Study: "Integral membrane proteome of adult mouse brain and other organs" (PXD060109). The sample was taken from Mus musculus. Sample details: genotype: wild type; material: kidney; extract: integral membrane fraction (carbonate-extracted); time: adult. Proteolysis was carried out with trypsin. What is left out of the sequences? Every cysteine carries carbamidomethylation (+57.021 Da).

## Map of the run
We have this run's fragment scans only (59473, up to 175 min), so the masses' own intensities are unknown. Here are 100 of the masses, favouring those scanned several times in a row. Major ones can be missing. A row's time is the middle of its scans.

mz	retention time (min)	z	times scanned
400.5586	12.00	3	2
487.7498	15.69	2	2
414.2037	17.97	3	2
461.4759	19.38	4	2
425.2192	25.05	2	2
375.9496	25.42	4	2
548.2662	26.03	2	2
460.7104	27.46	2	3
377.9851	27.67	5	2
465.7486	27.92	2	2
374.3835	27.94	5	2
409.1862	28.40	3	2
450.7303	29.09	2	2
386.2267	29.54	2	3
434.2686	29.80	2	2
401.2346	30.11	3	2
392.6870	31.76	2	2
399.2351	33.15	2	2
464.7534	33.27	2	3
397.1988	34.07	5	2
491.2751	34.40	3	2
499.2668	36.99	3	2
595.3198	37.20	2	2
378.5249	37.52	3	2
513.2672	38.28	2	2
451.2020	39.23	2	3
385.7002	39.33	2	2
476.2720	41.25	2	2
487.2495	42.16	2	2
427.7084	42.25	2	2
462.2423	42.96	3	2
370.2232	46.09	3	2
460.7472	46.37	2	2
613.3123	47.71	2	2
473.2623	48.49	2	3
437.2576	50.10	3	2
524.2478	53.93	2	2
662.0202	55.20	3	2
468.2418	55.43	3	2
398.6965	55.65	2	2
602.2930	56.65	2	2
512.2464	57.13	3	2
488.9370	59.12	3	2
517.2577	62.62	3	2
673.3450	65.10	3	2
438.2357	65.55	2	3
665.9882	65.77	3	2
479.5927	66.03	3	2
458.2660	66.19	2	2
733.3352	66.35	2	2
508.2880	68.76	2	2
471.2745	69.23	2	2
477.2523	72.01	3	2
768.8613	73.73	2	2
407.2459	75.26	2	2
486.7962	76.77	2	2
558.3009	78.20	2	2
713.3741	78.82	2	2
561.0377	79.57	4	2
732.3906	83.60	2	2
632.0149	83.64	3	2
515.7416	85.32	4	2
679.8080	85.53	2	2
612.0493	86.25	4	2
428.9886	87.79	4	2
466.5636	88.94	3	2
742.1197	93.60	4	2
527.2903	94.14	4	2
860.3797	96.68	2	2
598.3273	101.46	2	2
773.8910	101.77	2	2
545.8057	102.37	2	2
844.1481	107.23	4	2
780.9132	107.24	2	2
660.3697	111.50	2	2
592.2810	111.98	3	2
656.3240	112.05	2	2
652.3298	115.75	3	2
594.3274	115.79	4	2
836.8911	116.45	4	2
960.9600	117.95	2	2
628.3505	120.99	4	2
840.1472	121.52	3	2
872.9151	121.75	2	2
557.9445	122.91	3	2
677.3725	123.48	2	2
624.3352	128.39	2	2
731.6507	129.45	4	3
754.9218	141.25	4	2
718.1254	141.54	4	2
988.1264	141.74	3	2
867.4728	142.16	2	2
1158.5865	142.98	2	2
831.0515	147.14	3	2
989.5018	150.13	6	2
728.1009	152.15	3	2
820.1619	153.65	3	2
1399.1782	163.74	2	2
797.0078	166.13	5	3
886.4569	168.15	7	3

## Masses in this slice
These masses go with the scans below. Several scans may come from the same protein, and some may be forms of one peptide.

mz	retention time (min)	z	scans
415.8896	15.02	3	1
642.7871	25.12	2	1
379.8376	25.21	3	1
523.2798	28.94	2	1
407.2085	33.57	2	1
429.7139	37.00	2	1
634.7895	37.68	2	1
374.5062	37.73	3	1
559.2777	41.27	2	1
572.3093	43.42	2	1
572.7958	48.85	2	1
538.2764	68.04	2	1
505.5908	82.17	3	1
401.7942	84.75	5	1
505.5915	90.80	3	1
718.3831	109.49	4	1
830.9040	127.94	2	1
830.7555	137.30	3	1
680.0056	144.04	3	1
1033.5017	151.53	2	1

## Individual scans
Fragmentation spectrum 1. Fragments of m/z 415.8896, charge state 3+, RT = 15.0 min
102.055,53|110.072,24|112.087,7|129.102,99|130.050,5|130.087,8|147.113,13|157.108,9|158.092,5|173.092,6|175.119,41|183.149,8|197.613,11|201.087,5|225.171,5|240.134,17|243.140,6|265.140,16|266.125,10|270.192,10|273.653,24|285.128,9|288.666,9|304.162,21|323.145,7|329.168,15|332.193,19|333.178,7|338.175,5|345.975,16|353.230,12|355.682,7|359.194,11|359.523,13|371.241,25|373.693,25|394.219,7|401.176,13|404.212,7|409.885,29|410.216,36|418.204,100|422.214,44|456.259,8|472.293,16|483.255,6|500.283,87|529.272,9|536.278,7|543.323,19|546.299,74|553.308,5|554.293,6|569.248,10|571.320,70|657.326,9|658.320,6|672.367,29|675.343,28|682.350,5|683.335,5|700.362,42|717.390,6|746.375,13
Candidates:
- RITEAEKNER | confident, 99%
Protein: Ezrin (Ezr, P26040)
What each peak is: 102.055 immonium E | 112.087 immonium R-NH3 | 157.108 y1-H2O | 158.092 y1-NH3 | 173.092 internal-EA-CO | 175.119 y1 | 201.087 internal-EA | 265.140 y4-NH3²⁺ | 270.192 b2 | 273.653 y4²⁺ | 304.162 y2 | 329.168 y5-H2O²⁺ | 338.175 y5²⁺ | 353.230 b3-H2O | 371.241 b3 | 373.693 y6²⁺ | 401.176 y3-NH3 | 409.885 precursor-H2O³⁺ | 410.216 precursor-NH3³⁺ | 418.204 y3 | 483.255 b4-NH3 | 500.283 b4 | 529.272 y4-NH3 | 536.278 b9²⁺ | 543.323 a5 | 546.299 y4 | 553.308 b5-H2O | 554.293 b5-NH3 | 571.320 b5 | 657.326 y5-H2O | 658.320 y5-NH3 | 672.367 a6 | 675.343 y5 | 682.350 b6-H2O | 683.335 b6-NH3 | 700.362 b6 | 746.375 y6

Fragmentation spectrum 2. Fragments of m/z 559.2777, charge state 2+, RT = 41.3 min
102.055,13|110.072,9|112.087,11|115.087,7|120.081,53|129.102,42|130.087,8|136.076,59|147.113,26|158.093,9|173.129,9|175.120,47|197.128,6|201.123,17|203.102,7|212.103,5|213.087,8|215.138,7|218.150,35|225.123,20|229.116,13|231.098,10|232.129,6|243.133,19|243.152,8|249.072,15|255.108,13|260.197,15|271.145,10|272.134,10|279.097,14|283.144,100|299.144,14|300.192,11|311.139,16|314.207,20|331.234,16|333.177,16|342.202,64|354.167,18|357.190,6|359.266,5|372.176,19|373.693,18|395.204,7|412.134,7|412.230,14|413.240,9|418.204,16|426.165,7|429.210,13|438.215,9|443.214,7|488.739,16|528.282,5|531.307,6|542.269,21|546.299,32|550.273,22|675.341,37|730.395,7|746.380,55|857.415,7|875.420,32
Relative to scan 1, this peptide measures about 128.11 Da lighter. Shared peaks include scan 1's y1, y3, y4, y5, y6 and y6²⁺. Shifted by that mass: scan 1's b3 to 243.133 (b2 here), b4 to 372.176 (b3 here), b5 to 443.214 (b4 here).
Candidates:
- (+27.99)-ITEAEKNER | fairly confident, 90%
Protein: Ezrin (Ezr, P26040)
What each peak is: 102.055 immonium E | 112.087 immonium R-NH3 | 158.093 y1-NH3 | 175.120 y1 | 215.138 a2 | 225.123 b2-H2O | 243.133 b2 | 354.167 b3-H2O | 372.176 b3 | 373.693 y6²⁺ | 418.204 y3 | 429.210 y7-H2O²⁺ | 438.215 y7²⁺ | 443.214 b4 | 488.739 y8²⁺ | 546.299 y4 | 550.273 precursor-H2O²⁺ | 675.341 y5 | 746.380 y6 | 857.415 y7-H2O | 875.420 y7

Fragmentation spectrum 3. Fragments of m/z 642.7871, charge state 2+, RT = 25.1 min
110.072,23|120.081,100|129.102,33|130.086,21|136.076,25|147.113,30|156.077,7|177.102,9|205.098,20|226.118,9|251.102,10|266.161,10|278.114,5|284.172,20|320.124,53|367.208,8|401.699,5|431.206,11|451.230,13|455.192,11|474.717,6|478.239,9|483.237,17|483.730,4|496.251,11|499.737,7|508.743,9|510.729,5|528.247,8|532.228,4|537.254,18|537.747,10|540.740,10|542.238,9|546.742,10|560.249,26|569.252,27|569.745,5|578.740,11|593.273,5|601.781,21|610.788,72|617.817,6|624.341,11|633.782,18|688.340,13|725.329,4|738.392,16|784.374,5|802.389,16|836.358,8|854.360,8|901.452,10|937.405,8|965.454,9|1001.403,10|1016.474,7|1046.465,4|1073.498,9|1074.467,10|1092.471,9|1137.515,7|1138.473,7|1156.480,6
Candidates:
- FGDYNKEM(+15.99)HK | confident, 99%
Protein: Ezrin (Ezr, P26040)
What each peak is: 110.072 immonium H | 120.081 immonium F | 129.102 y1-H2O | 130.086 y1-NH3 | 136.076 immonium Y | 147.113 y1 | 177.102 a2 | 205.098 b2 | 266.161 y2-H2O | 278.114 internal-YN | 284.172 y2 | 320.124 b3 | 367.208 y3-CH4SO | 401.699 y6²⁺ | 431.206 y3 | 451.230 y7-CH4SO²⁺ | 474.717 y7-NH3²⁺ | 483.237 y7²⁺ | 496.251 y4-CH4SO | 508.743 y8-CH4SO²⁺ | 532.228 y8-NH3²⁺ | 537.254 y9-CH4SO²⁺ | 540.740 y8²⁺ | 542.238 y4-H2O | 560.249 y4 | 569.252 y9²⁺ | 569.745 b9²⁺ | 610.788 precursor-CH4SO²⁺ | 633.782 precursor-H2O²⁺ | 688.340 y5 | 725.329 b6 | 738.392 y6-CH4SO | 784.374 y6-H2O | 802.389 y6 | 836.358 b7-H2O | 854.360 b7 | 901.452 y7-CH4SO | 937.405 b8-CH4SO | 965.454 y7 | 1001.403 b8 | 1016.474 y8-CH4SO | 1073.498 y9-CH4SO | 1074.467 b9-CH4SO | 1137.515 y9 | 1138.473 b9

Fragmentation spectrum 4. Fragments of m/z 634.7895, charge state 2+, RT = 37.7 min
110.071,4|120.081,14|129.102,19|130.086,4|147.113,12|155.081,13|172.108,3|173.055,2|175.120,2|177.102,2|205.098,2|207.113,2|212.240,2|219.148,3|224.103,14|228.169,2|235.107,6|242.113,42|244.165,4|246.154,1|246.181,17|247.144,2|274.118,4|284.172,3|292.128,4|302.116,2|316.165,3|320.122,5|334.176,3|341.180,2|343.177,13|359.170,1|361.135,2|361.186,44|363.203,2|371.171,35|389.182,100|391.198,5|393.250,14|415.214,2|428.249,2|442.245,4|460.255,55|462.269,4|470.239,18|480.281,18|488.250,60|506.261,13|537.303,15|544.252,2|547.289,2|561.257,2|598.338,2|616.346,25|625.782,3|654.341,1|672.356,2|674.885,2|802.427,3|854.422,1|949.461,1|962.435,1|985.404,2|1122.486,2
Against scan 3, this peptide measures about 16.00 Da lighter. The peaks in common include scan 3's b2, b3, y1 and y2. Shifted by that mass: scan 3's b8 to 985.404, b9 to 1122.486, y3 to 415.214, y4 to 544.252, y5 to 672.356.
Candidates:
- FGDYNKEMHK | fairly confident, 90%
Protein: Ezrin (Ezr, P26040)
What each peak is: 110.071 immonium H | 120.081 immonium F | 129.102 y1-H2O | 130.086 y1-NH3 | 147.113 y1 | 177.102 a2 | 205.098 b2 | 284.172 y2 | 292.128 a3 | 302.116 b3-H2O | 320.122 b3 | 415.214 y3 | 544.252 y4 | 561.257 y9²⁺ | 625.782 precursor-H2O²⁺ | 654.341 y5-H2O | 672.356 y5 | 949.461 y7 | 985.404 b8 | 1122.486 b9

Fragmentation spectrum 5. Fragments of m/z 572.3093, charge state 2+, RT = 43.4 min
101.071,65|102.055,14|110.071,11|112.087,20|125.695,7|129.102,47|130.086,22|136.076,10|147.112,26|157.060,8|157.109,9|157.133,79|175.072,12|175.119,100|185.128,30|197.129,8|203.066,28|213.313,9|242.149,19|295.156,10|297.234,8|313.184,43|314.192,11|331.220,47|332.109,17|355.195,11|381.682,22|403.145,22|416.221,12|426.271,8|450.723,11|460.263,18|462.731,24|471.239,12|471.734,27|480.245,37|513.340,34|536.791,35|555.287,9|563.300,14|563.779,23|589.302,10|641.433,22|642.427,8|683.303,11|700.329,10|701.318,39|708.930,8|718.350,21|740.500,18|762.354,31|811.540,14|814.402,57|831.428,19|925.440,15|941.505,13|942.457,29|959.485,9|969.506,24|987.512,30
Candidates:
- ALQLEEERR | confident, 99%
Protein: Ezrin (Ezr, P26040)
What each peak is: 101.071 immonium Q | 102.055 immonium E | 112.087 immonium R-NH3 | 157.109 y1-H2O | 157.133 a2 | 175.119 y1 | 185.128 b2 | 242.149 internal-LQ | 295.156 y4²⁺ | 313.184 b3 | 314.192 y2-NH3 | 331.220 y2 | 416.221 y6²⁺ | 426.271 b4 | 460.263 y3 | 471.239 y7-H2O²⁺ | 471.734 y7-NH3²⁺ | 480.245 y7²⁺ | 536.791 y8²⁺ | 563.300 precursor-H2O²⁺ | 589.302 y4 | 700.329 y5-H2O | 701.318 y5-NH3 | 718.350 y5 | 814.402 y6-NH3 | 831.428 y6 | 941.505 a8 | 942.457 y7-NH3 | 959.485 y7 | 969.506 b8
Probably co-isolated: SDEAVKPLGVK (2+), giving 147.112 y1 | 203.066 b2 | 332.109 b3 | 403.145 b4 | 513.340 y5 | 641.433 y6 | 740.500 y7 | 811.540 y8

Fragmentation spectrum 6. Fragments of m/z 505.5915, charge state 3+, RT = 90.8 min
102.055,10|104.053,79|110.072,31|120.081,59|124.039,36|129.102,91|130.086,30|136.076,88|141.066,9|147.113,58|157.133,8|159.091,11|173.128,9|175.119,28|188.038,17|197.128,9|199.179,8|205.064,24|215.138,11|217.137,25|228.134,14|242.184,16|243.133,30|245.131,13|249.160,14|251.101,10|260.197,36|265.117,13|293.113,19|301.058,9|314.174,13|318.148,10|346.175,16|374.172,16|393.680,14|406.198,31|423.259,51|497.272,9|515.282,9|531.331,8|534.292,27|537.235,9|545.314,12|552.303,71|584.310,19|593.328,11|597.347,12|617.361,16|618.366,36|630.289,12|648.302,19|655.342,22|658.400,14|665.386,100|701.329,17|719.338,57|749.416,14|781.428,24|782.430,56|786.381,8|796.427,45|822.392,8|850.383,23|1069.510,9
Candidates:
- GM(+15.99)LKDSAMLEYLK | confident, 99%
Protein: Ezrin (Ezr, P26040)
What each peak is: 102.055 immonium E | 104.053 immonium M | 129.102 y1-H2O | 130.086 y1-NH3 | 136.076 immonium Y | 141.066 b2-CH4SO | 147.113 y1 | 205.064 b2 | 215.138 internal-LE-CO | 217.137 internal-ML-CO | 242.184 y2-H2O | 243.133 internal-LE | 245.131 internal-ML | 260.197 y2 | 265.117 internal-EY-CO | 293.113 internal-EY | 318.148 b3 | 374.172 internal-MLE | 406.198 internal-LEY | 423.259 y3 | 497.272 b5-CH4SO | 534.292 y4-H2O | 537.235 internal-MLEY | 552.303 y4 | 630.289 b6-H2O | 648.302 b6 | 655.342 b7-CH4SO | 665.386 y5 | 701.329 b7-H2O | 719.338 b7 | 786.381 b8-CH4SO | 796.427 y6 | 850.383 b8

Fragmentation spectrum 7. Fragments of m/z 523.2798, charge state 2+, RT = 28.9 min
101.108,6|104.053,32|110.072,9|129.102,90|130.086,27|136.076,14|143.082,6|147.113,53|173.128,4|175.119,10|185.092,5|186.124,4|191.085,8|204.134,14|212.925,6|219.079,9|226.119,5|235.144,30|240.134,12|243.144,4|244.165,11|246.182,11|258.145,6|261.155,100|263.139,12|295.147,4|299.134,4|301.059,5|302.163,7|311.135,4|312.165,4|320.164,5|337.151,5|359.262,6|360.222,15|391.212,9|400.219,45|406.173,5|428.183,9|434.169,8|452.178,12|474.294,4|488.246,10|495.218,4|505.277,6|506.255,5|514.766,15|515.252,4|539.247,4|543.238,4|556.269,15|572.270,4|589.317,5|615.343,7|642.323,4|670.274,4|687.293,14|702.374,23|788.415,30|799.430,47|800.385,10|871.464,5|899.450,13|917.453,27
Candidates:
- KEAQDDLVK | confident, 99%
Protein: Ezrin (Ezr, P26040)
What each peak is: 101.108 a1 | 129.102 y1-H2O | 130.086 y1-NH3 | 147.113 y1 | 240.134 b2-H2O | 246.182 y2 | 258.145 b2 | 359.262 y3 | 474.294 y4 | 514.766 precursor-NH3²⁺ | 572.270 b5 | 589.317 y5 | 670.274 b6-NH3 | 687.293 b6 | 788.415 y7 | 800.385 b7 | 899.450 b8 | 917.453 y8

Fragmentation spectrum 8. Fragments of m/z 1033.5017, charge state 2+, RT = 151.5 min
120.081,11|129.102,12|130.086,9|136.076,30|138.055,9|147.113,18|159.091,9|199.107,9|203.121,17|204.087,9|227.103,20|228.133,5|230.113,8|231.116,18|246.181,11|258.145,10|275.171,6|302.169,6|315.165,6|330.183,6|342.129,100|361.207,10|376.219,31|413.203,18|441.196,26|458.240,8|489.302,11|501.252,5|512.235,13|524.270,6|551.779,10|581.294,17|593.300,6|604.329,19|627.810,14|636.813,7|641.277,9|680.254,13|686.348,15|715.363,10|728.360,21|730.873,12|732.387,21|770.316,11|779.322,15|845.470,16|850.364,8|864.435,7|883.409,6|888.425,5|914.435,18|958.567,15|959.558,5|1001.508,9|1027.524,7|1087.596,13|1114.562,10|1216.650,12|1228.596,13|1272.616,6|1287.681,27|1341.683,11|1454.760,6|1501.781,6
Candidates:
- (+27.99)-FYPEDVAEELIQDITQK | fairly confident, 85%
- another sequence or form | doubtful, 15%
Protein: Ezrin (Ezr, P26040)
What each peak is: 120.081 immonium F | 129.102 y1-H2O | 130.086 y1-NH3 | 136.076 immonium Y | 147.113 y1 | 258.145 y2-NH3 | 275.171 y2 | 342.129 internal-PED | 376.219 y3 | 441.196 internal-PEDV | 489.302 y4 | 512.235 internal-PEDVA | 604.329 y5 | 641.277 internal-PEDVAE | 680.254 b5 | 715.363 y6-NH3 | 732.387 y6 | 779.322 b6 | 845.470 y7 | 850.364 b7 | 864.435 y15²⁺ | 1087.596 y9 | 1216.650 y10 | 1287.681 y11 | 1501.781 y13

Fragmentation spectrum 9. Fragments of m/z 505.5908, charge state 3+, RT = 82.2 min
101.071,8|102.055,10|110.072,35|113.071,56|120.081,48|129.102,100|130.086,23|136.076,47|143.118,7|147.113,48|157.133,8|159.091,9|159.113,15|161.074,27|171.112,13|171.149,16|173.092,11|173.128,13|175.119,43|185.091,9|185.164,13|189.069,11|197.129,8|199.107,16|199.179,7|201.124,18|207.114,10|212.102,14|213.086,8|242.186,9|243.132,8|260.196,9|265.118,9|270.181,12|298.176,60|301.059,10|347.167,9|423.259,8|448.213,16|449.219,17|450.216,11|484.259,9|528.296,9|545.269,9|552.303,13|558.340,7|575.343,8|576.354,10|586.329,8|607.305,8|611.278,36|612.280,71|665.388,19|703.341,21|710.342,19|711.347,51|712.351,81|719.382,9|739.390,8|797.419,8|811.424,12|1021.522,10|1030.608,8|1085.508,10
The same precursor as scan 6, but 9 min earlier. A modification may sit on another residue here, which would move the fragments between the two sites. Recurring here: scan 6's y1, y2, y3, y4 and y5.
Candidates:
- GMLKDSAM(+15.99)LEYLK | confident, 99%
Protein: Ezrin (Ezr, P26040)
What each peak is: 102.055 immonium E | 129.102 y1-H2O | 130.086 y1-NH3 | 136.076 immonium Y | 147.113 y1 | 161.074 a2 | 189.069 b2 | 207.114 b4-NH3²⁺ | 242.186 y2-H2O | 260.196 y2 | 423.259 y3 | 484.259 precursor-CH4SO³⁺ | 545.269 b5 | 552.303 y4 | 607.305 y10²⁺ | 665.388 y5 | 703.341 b7 | 1021.522 y9-CH4SO | 1085.508 y9

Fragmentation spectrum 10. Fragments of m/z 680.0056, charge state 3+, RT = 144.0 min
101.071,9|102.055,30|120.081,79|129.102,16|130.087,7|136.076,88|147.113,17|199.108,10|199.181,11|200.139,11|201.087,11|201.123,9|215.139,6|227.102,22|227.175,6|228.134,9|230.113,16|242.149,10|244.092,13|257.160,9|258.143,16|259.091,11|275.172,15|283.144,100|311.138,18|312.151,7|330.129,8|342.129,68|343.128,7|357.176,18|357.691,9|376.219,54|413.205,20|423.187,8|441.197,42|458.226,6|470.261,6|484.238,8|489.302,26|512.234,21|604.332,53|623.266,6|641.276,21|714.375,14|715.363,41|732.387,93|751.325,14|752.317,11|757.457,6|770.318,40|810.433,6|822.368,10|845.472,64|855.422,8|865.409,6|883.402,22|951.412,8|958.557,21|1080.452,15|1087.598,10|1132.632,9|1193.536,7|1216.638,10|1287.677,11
Against scan 8, this peptide measures about 27.99 Da lighter. Shared peaks include scan 8's y3, y4, y5, y6, y7, y9, y10 and y11. Shifted by that mass: scan 8's b6 to 751.325, b7 to 822.368.
Candidates:
- FYPEDVAEELIQDITQK | confident, 99%
Protein: Ezrin (Ezr, P26040)
What each peak is: 101.071 immonium Q | 102.055 immonium E | 120.081 immonium F | 129.102 y1-H2O | 130.087 y1-NH3 | 136.076 immonium Y | 147.113 y1 | 199.108 internal-PE-CO | 199.181 internal-LI-CO | 201.087 internal-AE | 215.139 internal-IT | 227.102 internal-PE | 227.175 internal-LI | 230.113 internal-TQ | 242.149 internal-IQ | 244.092 internal-QD | 257.160 y2-H2O | 258.143 y2-NH3 | 259.091 internal-EE | 275.172 y2 | 283.144 a2 | 311.138 b2 | 330.129 internal-AEE | 342.129 internal-PED | 357.176 internal-IQD | 357.691 y6-H2O²⁺ | 376.219 y3 | 441.197 internal-PEDV | 458.226 internal-QDIT | 470.261 internal-LIQD | 489.302 y4 | 512.234 internal-PEDVA | 604.332 y5 | 641.276 internal-PEDVAE | 714.375 y6-H2O | 715.363 y6-NH3 | 732.387 y6 | 751.325 b6 | 822.368 b7 | 845.472 y7 | 951.412 b8 | 958.557 y8 | 1080.452 b9 | 1087.598 y9 | 1193.536 b10 | 1216.638 y10 | 1287.677 y11

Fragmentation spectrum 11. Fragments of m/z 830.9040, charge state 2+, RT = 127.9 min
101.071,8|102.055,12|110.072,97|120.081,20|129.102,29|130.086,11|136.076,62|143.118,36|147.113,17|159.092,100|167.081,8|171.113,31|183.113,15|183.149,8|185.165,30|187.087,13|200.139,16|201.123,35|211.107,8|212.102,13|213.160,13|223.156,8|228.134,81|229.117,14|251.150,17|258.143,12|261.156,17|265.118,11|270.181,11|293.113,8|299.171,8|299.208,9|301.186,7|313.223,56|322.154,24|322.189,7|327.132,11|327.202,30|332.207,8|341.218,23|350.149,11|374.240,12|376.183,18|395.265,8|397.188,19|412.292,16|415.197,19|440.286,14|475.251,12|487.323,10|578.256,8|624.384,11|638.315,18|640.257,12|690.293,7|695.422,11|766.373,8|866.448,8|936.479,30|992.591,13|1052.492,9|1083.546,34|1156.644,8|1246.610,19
Candidates:
- EVWYFGLQYVDNK | confident, 99%
Protein: Ezrin (Ezr, P26040)
What each peak is: 101.071 immonium Q | 102.055 a1 | 120.081 immonium F | 129.102 y1-H2O | 130.086 y1-NH3 | 136.076 immonium Y | 147.113 y1 | 159.092 immonium W | 201.123 a2 | 211.107 b2-H2O | 229.117 b2 | 261.156 y2 | 299.171 internal-GLQ | 376.183 y3 | 397.188 b3-H2O | 415.197 b3 | 475.251 y4 | 578.256 b4 | 638.315 y5 | 766.373 y6 | 936.479 y8 | 1083.546 y9 | 1246.610 y10
Probably co-isolated: LGGIVLPNDGQCHLENNVYTMSHYYDYPSIAHLVQK (5+), giving 171.113 b2 | 228.134 b3 | 341.218 b4 | 374.240 y3 | 440.286 b5 | 487.323 y4 | 624.384 y5 | 695.422 y6 | 992.591 y9

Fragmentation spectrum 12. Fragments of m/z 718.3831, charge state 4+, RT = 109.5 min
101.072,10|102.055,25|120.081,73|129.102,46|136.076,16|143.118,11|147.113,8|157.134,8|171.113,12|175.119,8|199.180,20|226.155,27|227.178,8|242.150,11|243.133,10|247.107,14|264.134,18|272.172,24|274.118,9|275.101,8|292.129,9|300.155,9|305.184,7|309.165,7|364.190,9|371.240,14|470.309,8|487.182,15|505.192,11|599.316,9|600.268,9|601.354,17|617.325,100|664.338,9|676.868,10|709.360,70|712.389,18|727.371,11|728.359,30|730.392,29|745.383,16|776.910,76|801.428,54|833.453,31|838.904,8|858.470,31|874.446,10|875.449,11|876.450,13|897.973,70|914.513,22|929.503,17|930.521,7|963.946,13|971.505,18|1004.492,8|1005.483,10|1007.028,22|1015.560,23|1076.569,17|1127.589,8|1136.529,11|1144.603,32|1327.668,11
Candidates:
- PKPINVRVTTMDAELEFAIQPNTTGK | fairly confident, 90%
Protein: Ezrin (Ezr, P26040) (or a close relative)
What each peak is: 101.072 immonium Q | 102.055 immonium E | 120.081 immonium F | 129.102 y1-H2O | 147.113 y1 | 226.155 b2 | 242.150 internal-IQ | 243.133 internal-EL | 305.184 y3 | 309.165 y6²⁺ | 364.190 y7-H2O²⁺ | 599.316 y6-H2O | 617.325 y6 | 676.868 b12²⁺ | 712.389 b13²⁺ | 727.371 y7-H2O | 728.359 y7-NH3 | 745.383 y7 | 776.910 b14²⁺ | 833.453 b15²⁺ | 858.470 y8 | 897.973 b16²⁺ | 929.503 y9 | 971.505 b17²⁺ | 1007.028 b18²⁺ | 1076.569 y10 | 1127.589 b20²⁺
Probably co-isolated: QYETLAEMVVPR (2+), giving 175.119 y1 | 272.172 y2 | 292.129 b2 | 371.240 y3 | 470.309 y4 | 730.392 y6 | 801.428 y7 | 914.513 y8 | 1015.560 y9 | 1144.603 y10

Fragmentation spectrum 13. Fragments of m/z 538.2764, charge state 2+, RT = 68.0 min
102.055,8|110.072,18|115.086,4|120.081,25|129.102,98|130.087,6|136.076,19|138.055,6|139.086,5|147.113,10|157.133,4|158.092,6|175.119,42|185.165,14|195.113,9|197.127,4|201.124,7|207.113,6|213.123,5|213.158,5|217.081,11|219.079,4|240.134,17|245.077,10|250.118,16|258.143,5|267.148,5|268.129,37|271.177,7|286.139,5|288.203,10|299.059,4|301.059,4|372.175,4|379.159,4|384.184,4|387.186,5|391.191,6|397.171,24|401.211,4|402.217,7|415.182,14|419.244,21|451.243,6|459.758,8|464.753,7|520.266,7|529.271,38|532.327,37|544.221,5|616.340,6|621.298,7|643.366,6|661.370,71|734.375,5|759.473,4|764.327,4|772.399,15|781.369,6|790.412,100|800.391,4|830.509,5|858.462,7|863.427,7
Candidates:
- (+27.99)-EKEELMLR | fairly confident, 85%
- another sequence or form | doubtful, 15%
Protein: Ezrin (Ezr, P26040)
What each peak is: 102.055 immonium E | 158.092 y1-NH3 | 175.119 y1 | 258.143 a2 | 268.129 b2-H2O | 271.177 y2-NH3 | 286.139 b2 | 288.203 y2 | 372.175 internal-EEL | 387.186 a3 | 397.171 b3-H2O | 402.217 y3-NH3 | 415.182 b3 | 419.244 y3 | 451.243 y7-NH3²⁺ | 459.758 y7²⁺ | 529.271 precursor-H2O²⁺ | 532.327 y4 | 544.221 b4 | 661.370 y5 | 772.399 y6-H2O | 790.412 y6

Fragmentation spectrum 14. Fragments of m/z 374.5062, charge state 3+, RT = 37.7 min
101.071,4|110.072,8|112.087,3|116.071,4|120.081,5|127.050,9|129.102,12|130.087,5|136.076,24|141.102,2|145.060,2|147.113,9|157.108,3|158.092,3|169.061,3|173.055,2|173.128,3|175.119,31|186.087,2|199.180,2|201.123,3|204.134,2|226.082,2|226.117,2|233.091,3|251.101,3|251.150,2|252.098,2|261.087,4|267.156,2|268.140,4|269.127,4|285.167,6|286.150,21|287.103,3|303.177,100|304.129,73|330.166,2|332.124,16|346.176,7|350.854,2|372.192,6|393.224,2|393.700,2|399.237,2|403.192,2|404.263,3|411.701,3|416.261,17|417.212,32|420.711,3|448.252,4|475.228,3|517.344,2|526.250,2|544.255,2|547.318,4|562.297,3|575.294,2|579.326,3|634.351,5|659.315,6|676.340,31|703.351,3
Relative to scan 4, this peptide measures about 147.07 Da lighter. Shared peaks include scan 4's y1 and y4. Shifted by that mass: that scan's b3 to 173.055 (b2 here).
Candidates:
- GDYNKEMHK | leaning, 65%
- another sequence or form | doubtful, 35%
Protein: Ezrin (Ezr, P26040), if the peptide is right
What each peak is: 110.072 immonium H | 129.102 y1-H2O | 130.087 y1-NH3 | 136.076 immonium Y | 145.060 a2 | 147.113 y1 | 173.055 b2 | 393.700 y6²⁺ | 475.228 y7²⁺ | 544.255 y4

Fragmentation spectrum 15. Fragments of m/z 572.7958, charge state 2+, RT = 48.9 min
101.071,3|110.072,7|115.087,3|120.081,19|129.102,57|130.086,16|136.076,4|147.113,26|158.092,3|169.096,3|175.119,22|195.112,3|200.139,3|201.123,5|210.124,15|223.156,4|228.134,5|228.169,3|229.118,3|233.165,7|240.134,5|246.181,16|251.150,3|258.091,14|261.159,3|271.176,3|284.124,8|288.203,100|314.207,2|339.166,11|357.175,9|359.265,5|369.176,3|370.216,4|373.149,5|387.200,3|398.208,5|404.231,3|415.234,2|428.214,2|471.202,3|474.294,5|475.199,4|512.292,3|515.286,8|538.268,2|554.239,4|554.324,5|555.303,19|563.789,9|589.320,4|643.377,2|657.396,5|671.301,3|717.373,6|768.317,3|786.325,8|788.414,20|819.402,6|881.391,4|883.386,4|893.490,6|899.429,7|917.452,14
Compared with scan 7, this peptide measures about 99.03 Da heavier. The peaks in common include that scan's y1, y2, y3, y4, y5, y7 and y8. Shifted by that mass: that scan's b2 to 357.175 (b3 here), b5 to 671.301 (b6 here), b6 to 786.325 (b7 here).
Candidates:
- (+27.99)-AKEAQDDLVK | fairly confident, 90%
Protein: Ezrin (Ezr, P26040)
What each peak is: 101.071 immonium Q | 129.102 y1-H2O | 130.086 y1-NH3 | 147.113 y1 | 200.139 a2 | 210.124 b2-H2O | 228.134 b2 | 228.169 y2-H2O | 246.181 y2 | 339.166 b3-H2O | 357.175 b3 | 359.265 y3 | 428.214 b4 | 474.294 y4 | 563.789 precursor-H2O²⁺ | 589.320 y5 | 671.301 b6 | 717.373 y6 | 768.317 b7-H2O | 786.325 b7 | 788.414 y7 | 881.391 b8-H2O | 917.452 y8

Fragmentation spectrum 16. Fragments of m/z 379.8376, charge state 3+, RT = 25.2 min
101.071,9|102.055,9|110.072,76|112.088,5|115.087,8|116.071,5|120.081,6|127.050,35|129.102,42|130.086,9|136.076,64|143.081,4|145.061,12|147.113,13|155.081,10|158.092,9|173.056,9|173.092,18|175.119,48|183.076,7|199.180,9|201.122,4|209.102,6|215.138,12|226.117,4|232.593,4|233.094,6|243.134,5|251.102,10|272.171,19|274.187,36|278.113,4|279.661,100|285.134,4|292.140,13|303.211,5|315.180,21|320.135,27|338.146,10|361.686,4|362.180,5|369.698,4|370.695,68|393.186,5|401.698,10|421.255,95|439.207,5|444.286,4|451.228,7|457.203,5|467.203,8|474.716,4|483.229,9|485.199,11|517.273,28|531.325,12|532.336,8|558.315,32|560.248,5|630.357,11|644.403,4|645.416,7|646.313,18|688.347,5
Against scan 3, this peptide measures about 147.07 Da lighter. Shared peaks include scan 3's y1, y4, y5, y6²⁺ and y7²⁺. Moved by the same mass: that scan's b3 to 173.056 (b2 here).
Candidates:
- GDYNKEM(+15.99)HK | leaning, 75%
- another sequence or form | doubtful, 25%
Protein: Ezrin (Ezr, P26040), if the peptide is right
What each peak is: 102.055 immonium E | 110.072 immonium H | 129.102 y1-H2O | 130.086 y1-NH3 | 136.076 immonium Y | 145.061 a2 | 147.113 y1 | 173.056 b2 | 369.698 y6-CH4SO²⁺ | 393.186 y6-NH3²⁺ | 401.698 y6²⁺ | 451.228 y7-CH4SO²⁺ | 474.716 y7-NH3²⁺ | 483.229 y7²⁺ | 560.248 y4 | 688.347 y5

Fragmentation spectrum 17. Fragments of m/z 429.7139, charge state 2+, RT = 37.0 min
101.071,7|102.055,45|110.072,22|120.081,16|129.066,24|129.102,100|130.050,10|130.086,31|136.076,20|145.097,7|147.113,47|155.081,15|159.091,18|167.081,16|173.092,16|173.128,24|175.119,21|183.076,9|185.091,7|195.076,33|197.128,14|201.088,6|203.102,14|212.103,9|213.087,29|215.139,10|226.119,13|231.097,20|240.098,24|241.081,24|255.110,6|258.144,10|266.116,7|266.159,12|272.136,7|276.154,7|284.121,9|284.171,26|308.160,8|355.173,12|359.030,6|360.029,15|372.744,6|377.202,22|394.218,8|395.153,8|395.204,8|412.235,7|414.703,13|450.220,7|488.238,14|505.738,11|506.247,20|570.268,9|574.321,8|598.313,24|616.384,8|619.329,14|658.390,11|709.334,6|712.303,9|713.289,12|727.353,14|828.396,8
Candidates:
- (-17.03)-QQLETEK | confident, 99%
Protein: Ezrin (Ezr, P26040)
What each peak is: 101.071 immonium Q | 102.055 immonium E | 129.102 y1-H2O | 130.086 y1-NH3 | 147.113 y1 | 212.103 a2 | 240.098 b2 | 258.144 y2-H2O | 276.154 y2 | 377.202 y3 | 488.238 y4-H2O | 506.247 y4 | 619.329 y5

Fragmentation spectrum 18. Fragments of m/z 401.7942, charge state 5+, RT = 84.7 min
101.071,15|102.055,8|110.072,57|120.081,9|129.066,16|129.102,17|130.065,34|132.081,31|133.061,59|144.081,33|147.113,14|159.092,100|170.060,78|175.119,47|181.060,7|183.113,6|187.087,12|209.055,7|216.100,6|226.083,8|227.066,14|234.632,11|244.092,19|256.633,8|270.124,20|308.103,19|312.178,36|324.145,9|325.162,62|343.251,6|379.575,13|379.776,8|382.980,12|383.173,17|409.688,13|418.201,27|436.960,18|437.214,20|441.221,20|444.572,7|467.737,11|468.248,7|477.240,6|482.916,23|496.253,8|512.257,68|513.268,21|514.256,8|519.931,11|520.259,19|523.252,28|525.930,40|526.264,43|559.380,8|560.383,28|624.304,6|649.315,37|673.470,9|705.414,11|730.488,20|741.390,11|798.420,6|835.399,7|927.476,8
Candidates:
- DQWEDRIQVWHAEHR | confident, 99%
Protein: Ezrin (Ezr, P26040)
What each peak is: 101.071 immonium Q | 102.055 immonium E | 110.072 immonium H | 159.092 immonium W | 175.119 y1 | 216.100 a2 | 226.083 b2-H2O | 227.066 b2-NH3 | 244.092 b2 | 256.633 y4²⁺ | 312.178 y2 | 324.145 internal-WH | 325.162 y5²⁺ | 409.688 y6-NH3²⁺ | 418.201 y6²⁺ | 441.221 y3 | 444.572 y10³⁺ | 467.737 y7²⁺ | 482.916 y11³⁺ | 512.257 y4 | 523.252 y8-NH3²⁺ | 525.930 y12³⁺ | 526.264 y12³⁺ isotope | 649.315 y5 | 835.399 y6

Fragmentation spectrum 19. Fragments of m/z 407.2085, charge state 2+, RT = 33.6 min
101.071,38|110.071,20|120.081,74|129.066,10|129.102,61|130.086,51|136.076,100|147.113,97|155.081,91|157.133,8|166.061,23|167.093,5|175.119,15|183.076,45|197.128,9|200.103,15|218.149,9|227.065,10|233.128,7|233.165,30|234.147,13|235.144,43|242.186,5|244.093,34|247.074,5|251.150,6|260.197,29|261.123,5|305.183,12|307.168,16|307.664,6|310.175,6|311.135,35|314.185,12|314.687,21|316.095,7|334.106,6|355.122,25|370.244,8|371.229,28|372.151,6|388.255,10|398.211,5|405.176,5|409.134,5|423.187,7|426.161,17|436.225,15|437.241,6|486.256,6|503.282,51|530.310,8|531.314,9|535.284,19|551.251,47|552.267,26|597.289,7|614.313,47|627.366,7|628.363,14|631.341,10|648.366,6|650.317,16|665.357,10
Candidates:
- (-17.03)-QAQDQIK | confident, 99%
Protein: Ezrin (Ezr, P26040)
What each peak is: 101.071 immonium Q | 129.102 y1-H2O | 130.086 y1-NH3 | 147.113 y1 | 155.081 a2 | 183.076 b2 | 242.186 y2-H2O | 260.197 y2 | 307.168 y5-H2O²⁺ | 307.664 y5-NH3²⁺ | 311.135 b3 | 370.244 y3-H2O | 371.229 y3-NH3 | 372.151 internal-QDQ | 388.255 y3 | 409.134 b4-NH3 | 426.161 b4 | 486.256 y4-NH3 | 503.282 y4 | 614.313 y5-NH3 | 631.341 y5
Probably co-isolated: YVDMSAK (2+), giving 218.149 y2 | 305.183 y3 | 436.225 y4 | 551.251 y5 | 650.317 y6

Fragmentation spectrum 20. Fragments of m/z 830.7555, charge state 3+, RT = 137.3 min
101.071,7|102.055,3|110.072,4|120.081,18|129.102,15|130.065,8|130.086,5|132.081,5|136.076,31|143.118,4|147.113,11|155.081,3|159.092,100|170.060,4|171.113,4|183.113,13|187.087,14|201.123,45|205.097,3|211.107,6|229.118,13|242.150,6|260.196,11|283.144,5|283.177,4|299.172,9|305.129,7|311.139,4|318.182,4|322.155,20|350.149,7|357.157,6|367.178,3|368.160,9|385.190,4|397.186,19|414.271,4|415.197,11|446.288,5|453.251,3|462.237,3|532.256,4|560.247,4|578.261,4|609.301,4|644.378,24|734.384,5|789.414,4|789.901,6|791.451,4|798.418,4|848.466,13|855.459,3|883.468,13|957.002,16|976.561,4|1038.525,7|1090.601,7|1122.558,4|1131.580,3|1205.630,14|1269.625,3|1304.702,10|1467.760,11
Against scan 11, this peptide measures about 829.45 Da heavier. Shared peaks include scan 11's b2, b3, b4 and y1. Moved by the same mass: that scan's y2 to 1090.601 (y9 here), y3 to 1205.630 (y10 here), y4 to 1304.702 (y11 here), y5 to 1467.760 (y12 here).
Candidates:
- EVWYFGLQYVDNKGFPTWLK | confident, 99%
Protein: Ezrin (Ezr, P26040)
What each peak is: 101.071 immonium Q | 102.055 a1 | 120.081 immonium F | 129.102 y1-H2O | 130.086 y1-NH3 | 136.076 immonium Y | 143.118 internal-GL-CO | 147.113 y1 | 159.092 immonium W | 171.113 internal-GL | 201.123 a2 | 205.097 internal-FG | 211.107 b2-H2O | 229.118 b2 | 242.150 internal-LQ | 260.196 y2 | 283.144 internal-YF-CO | 299.172 internal-GLQ | 311.139 internal-YF | 318.182 internal-FGL | 322.155 internal-WY-CO | 350.149 internal-WY | 367.178 internal-PTW-H2O | 368.160 internal-YFG | 385.190 internal-PTW | 397.186 b3-H2O | 415.197 b3 | 462.237 internal-GLQY | 532.256 internal-FPTW | 560.247 b4-H2O | 578.261 b4 | 644.378 y5 | 734.384 y12²⁺ | 789.414 y13-H2O²⁺ | 789.901 y13-NH3²⁺ | 791.451 y6 | 798.418 y13²⁺ | 848.466 y7 | 883.468 y15²⁺ | 957.002 y16²⁺ | 976.561 y8 | 1038.525 y17²⁺ | 1090.601 y9 | 1122.558 y18-H2O²⁺ | 1131.580 y18²⁺ | 1205.630 y10 | 1304.702 y11 | 1467.760 y12

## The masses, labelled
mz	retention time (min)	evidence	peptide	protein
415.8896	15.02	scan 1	RITEAEKNER	Ezr
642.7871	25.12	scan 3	FGDYNKEM(+15.99)HK	Ezr
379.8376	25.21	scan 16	GDYNKEM(+15.99)HK (uncertain)	Ezr, if the peptide is right
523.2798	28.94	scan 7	KEAQDDLVK	Ezr
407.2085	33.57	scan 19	(-17.03)-QAQDQIK	Ezr
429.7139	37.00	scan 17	(-17.03)-QQLETEK	Ezr
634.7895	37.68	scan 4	FGDYNKEMHK	Ezr
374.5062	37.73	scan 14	GDYNKEMHK (uncertain)	Ezr, if the peptide is right
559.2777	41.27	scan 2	(+27.99)-ITEAEKNER	Ezr
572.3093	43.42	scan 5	ALQLEEERR	Ezr
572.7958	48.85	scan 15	(+27.99)-AKEAQDDLVK	Ezr
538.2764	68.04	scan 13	(+27.99)-EKEELMLR	Ezr
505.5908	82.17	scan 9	GMLKDSAM(+15.99)LEYLK	Ezr
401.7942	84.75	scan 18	DQWEDRIQVWHAEHR	Ezr
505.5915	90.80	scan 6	GM(+15.99)LKDSAMLEYLK	Ezr
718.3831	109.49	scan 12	PKPINVRVTTMDAELEFAIQPNTTGK	Ezr (or a close relative)
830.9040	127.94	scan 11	EVWYFGLQYVDNK	Ezr
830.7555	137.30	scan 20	EVWYFGLQYVDNKGFPTWLK	Ezr
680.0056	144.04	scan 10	FYPEDVAEELIQDITQK	Ezr
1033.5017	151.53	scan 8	(+27.99)-FYPEDVAEELIQDITQK	Ezr

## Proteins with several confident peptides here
- Scans 1, 2, 3, 4, 5, 6, 7, 8, 9, 10, 11, 12, 13, 15, 17, 18, 19 and 20: 15 peptides of Ezrin (Ezr, P26040). These scans cover residues 2-27, 41-60, 84-100, 134-143, 166-193, 321-327, 343-350, 372-380, 406-412, 449-458 and 517-526 of its 586 residues. 1 of the peptides could also come from a close relative. Scans 14 and 16 may belong here too.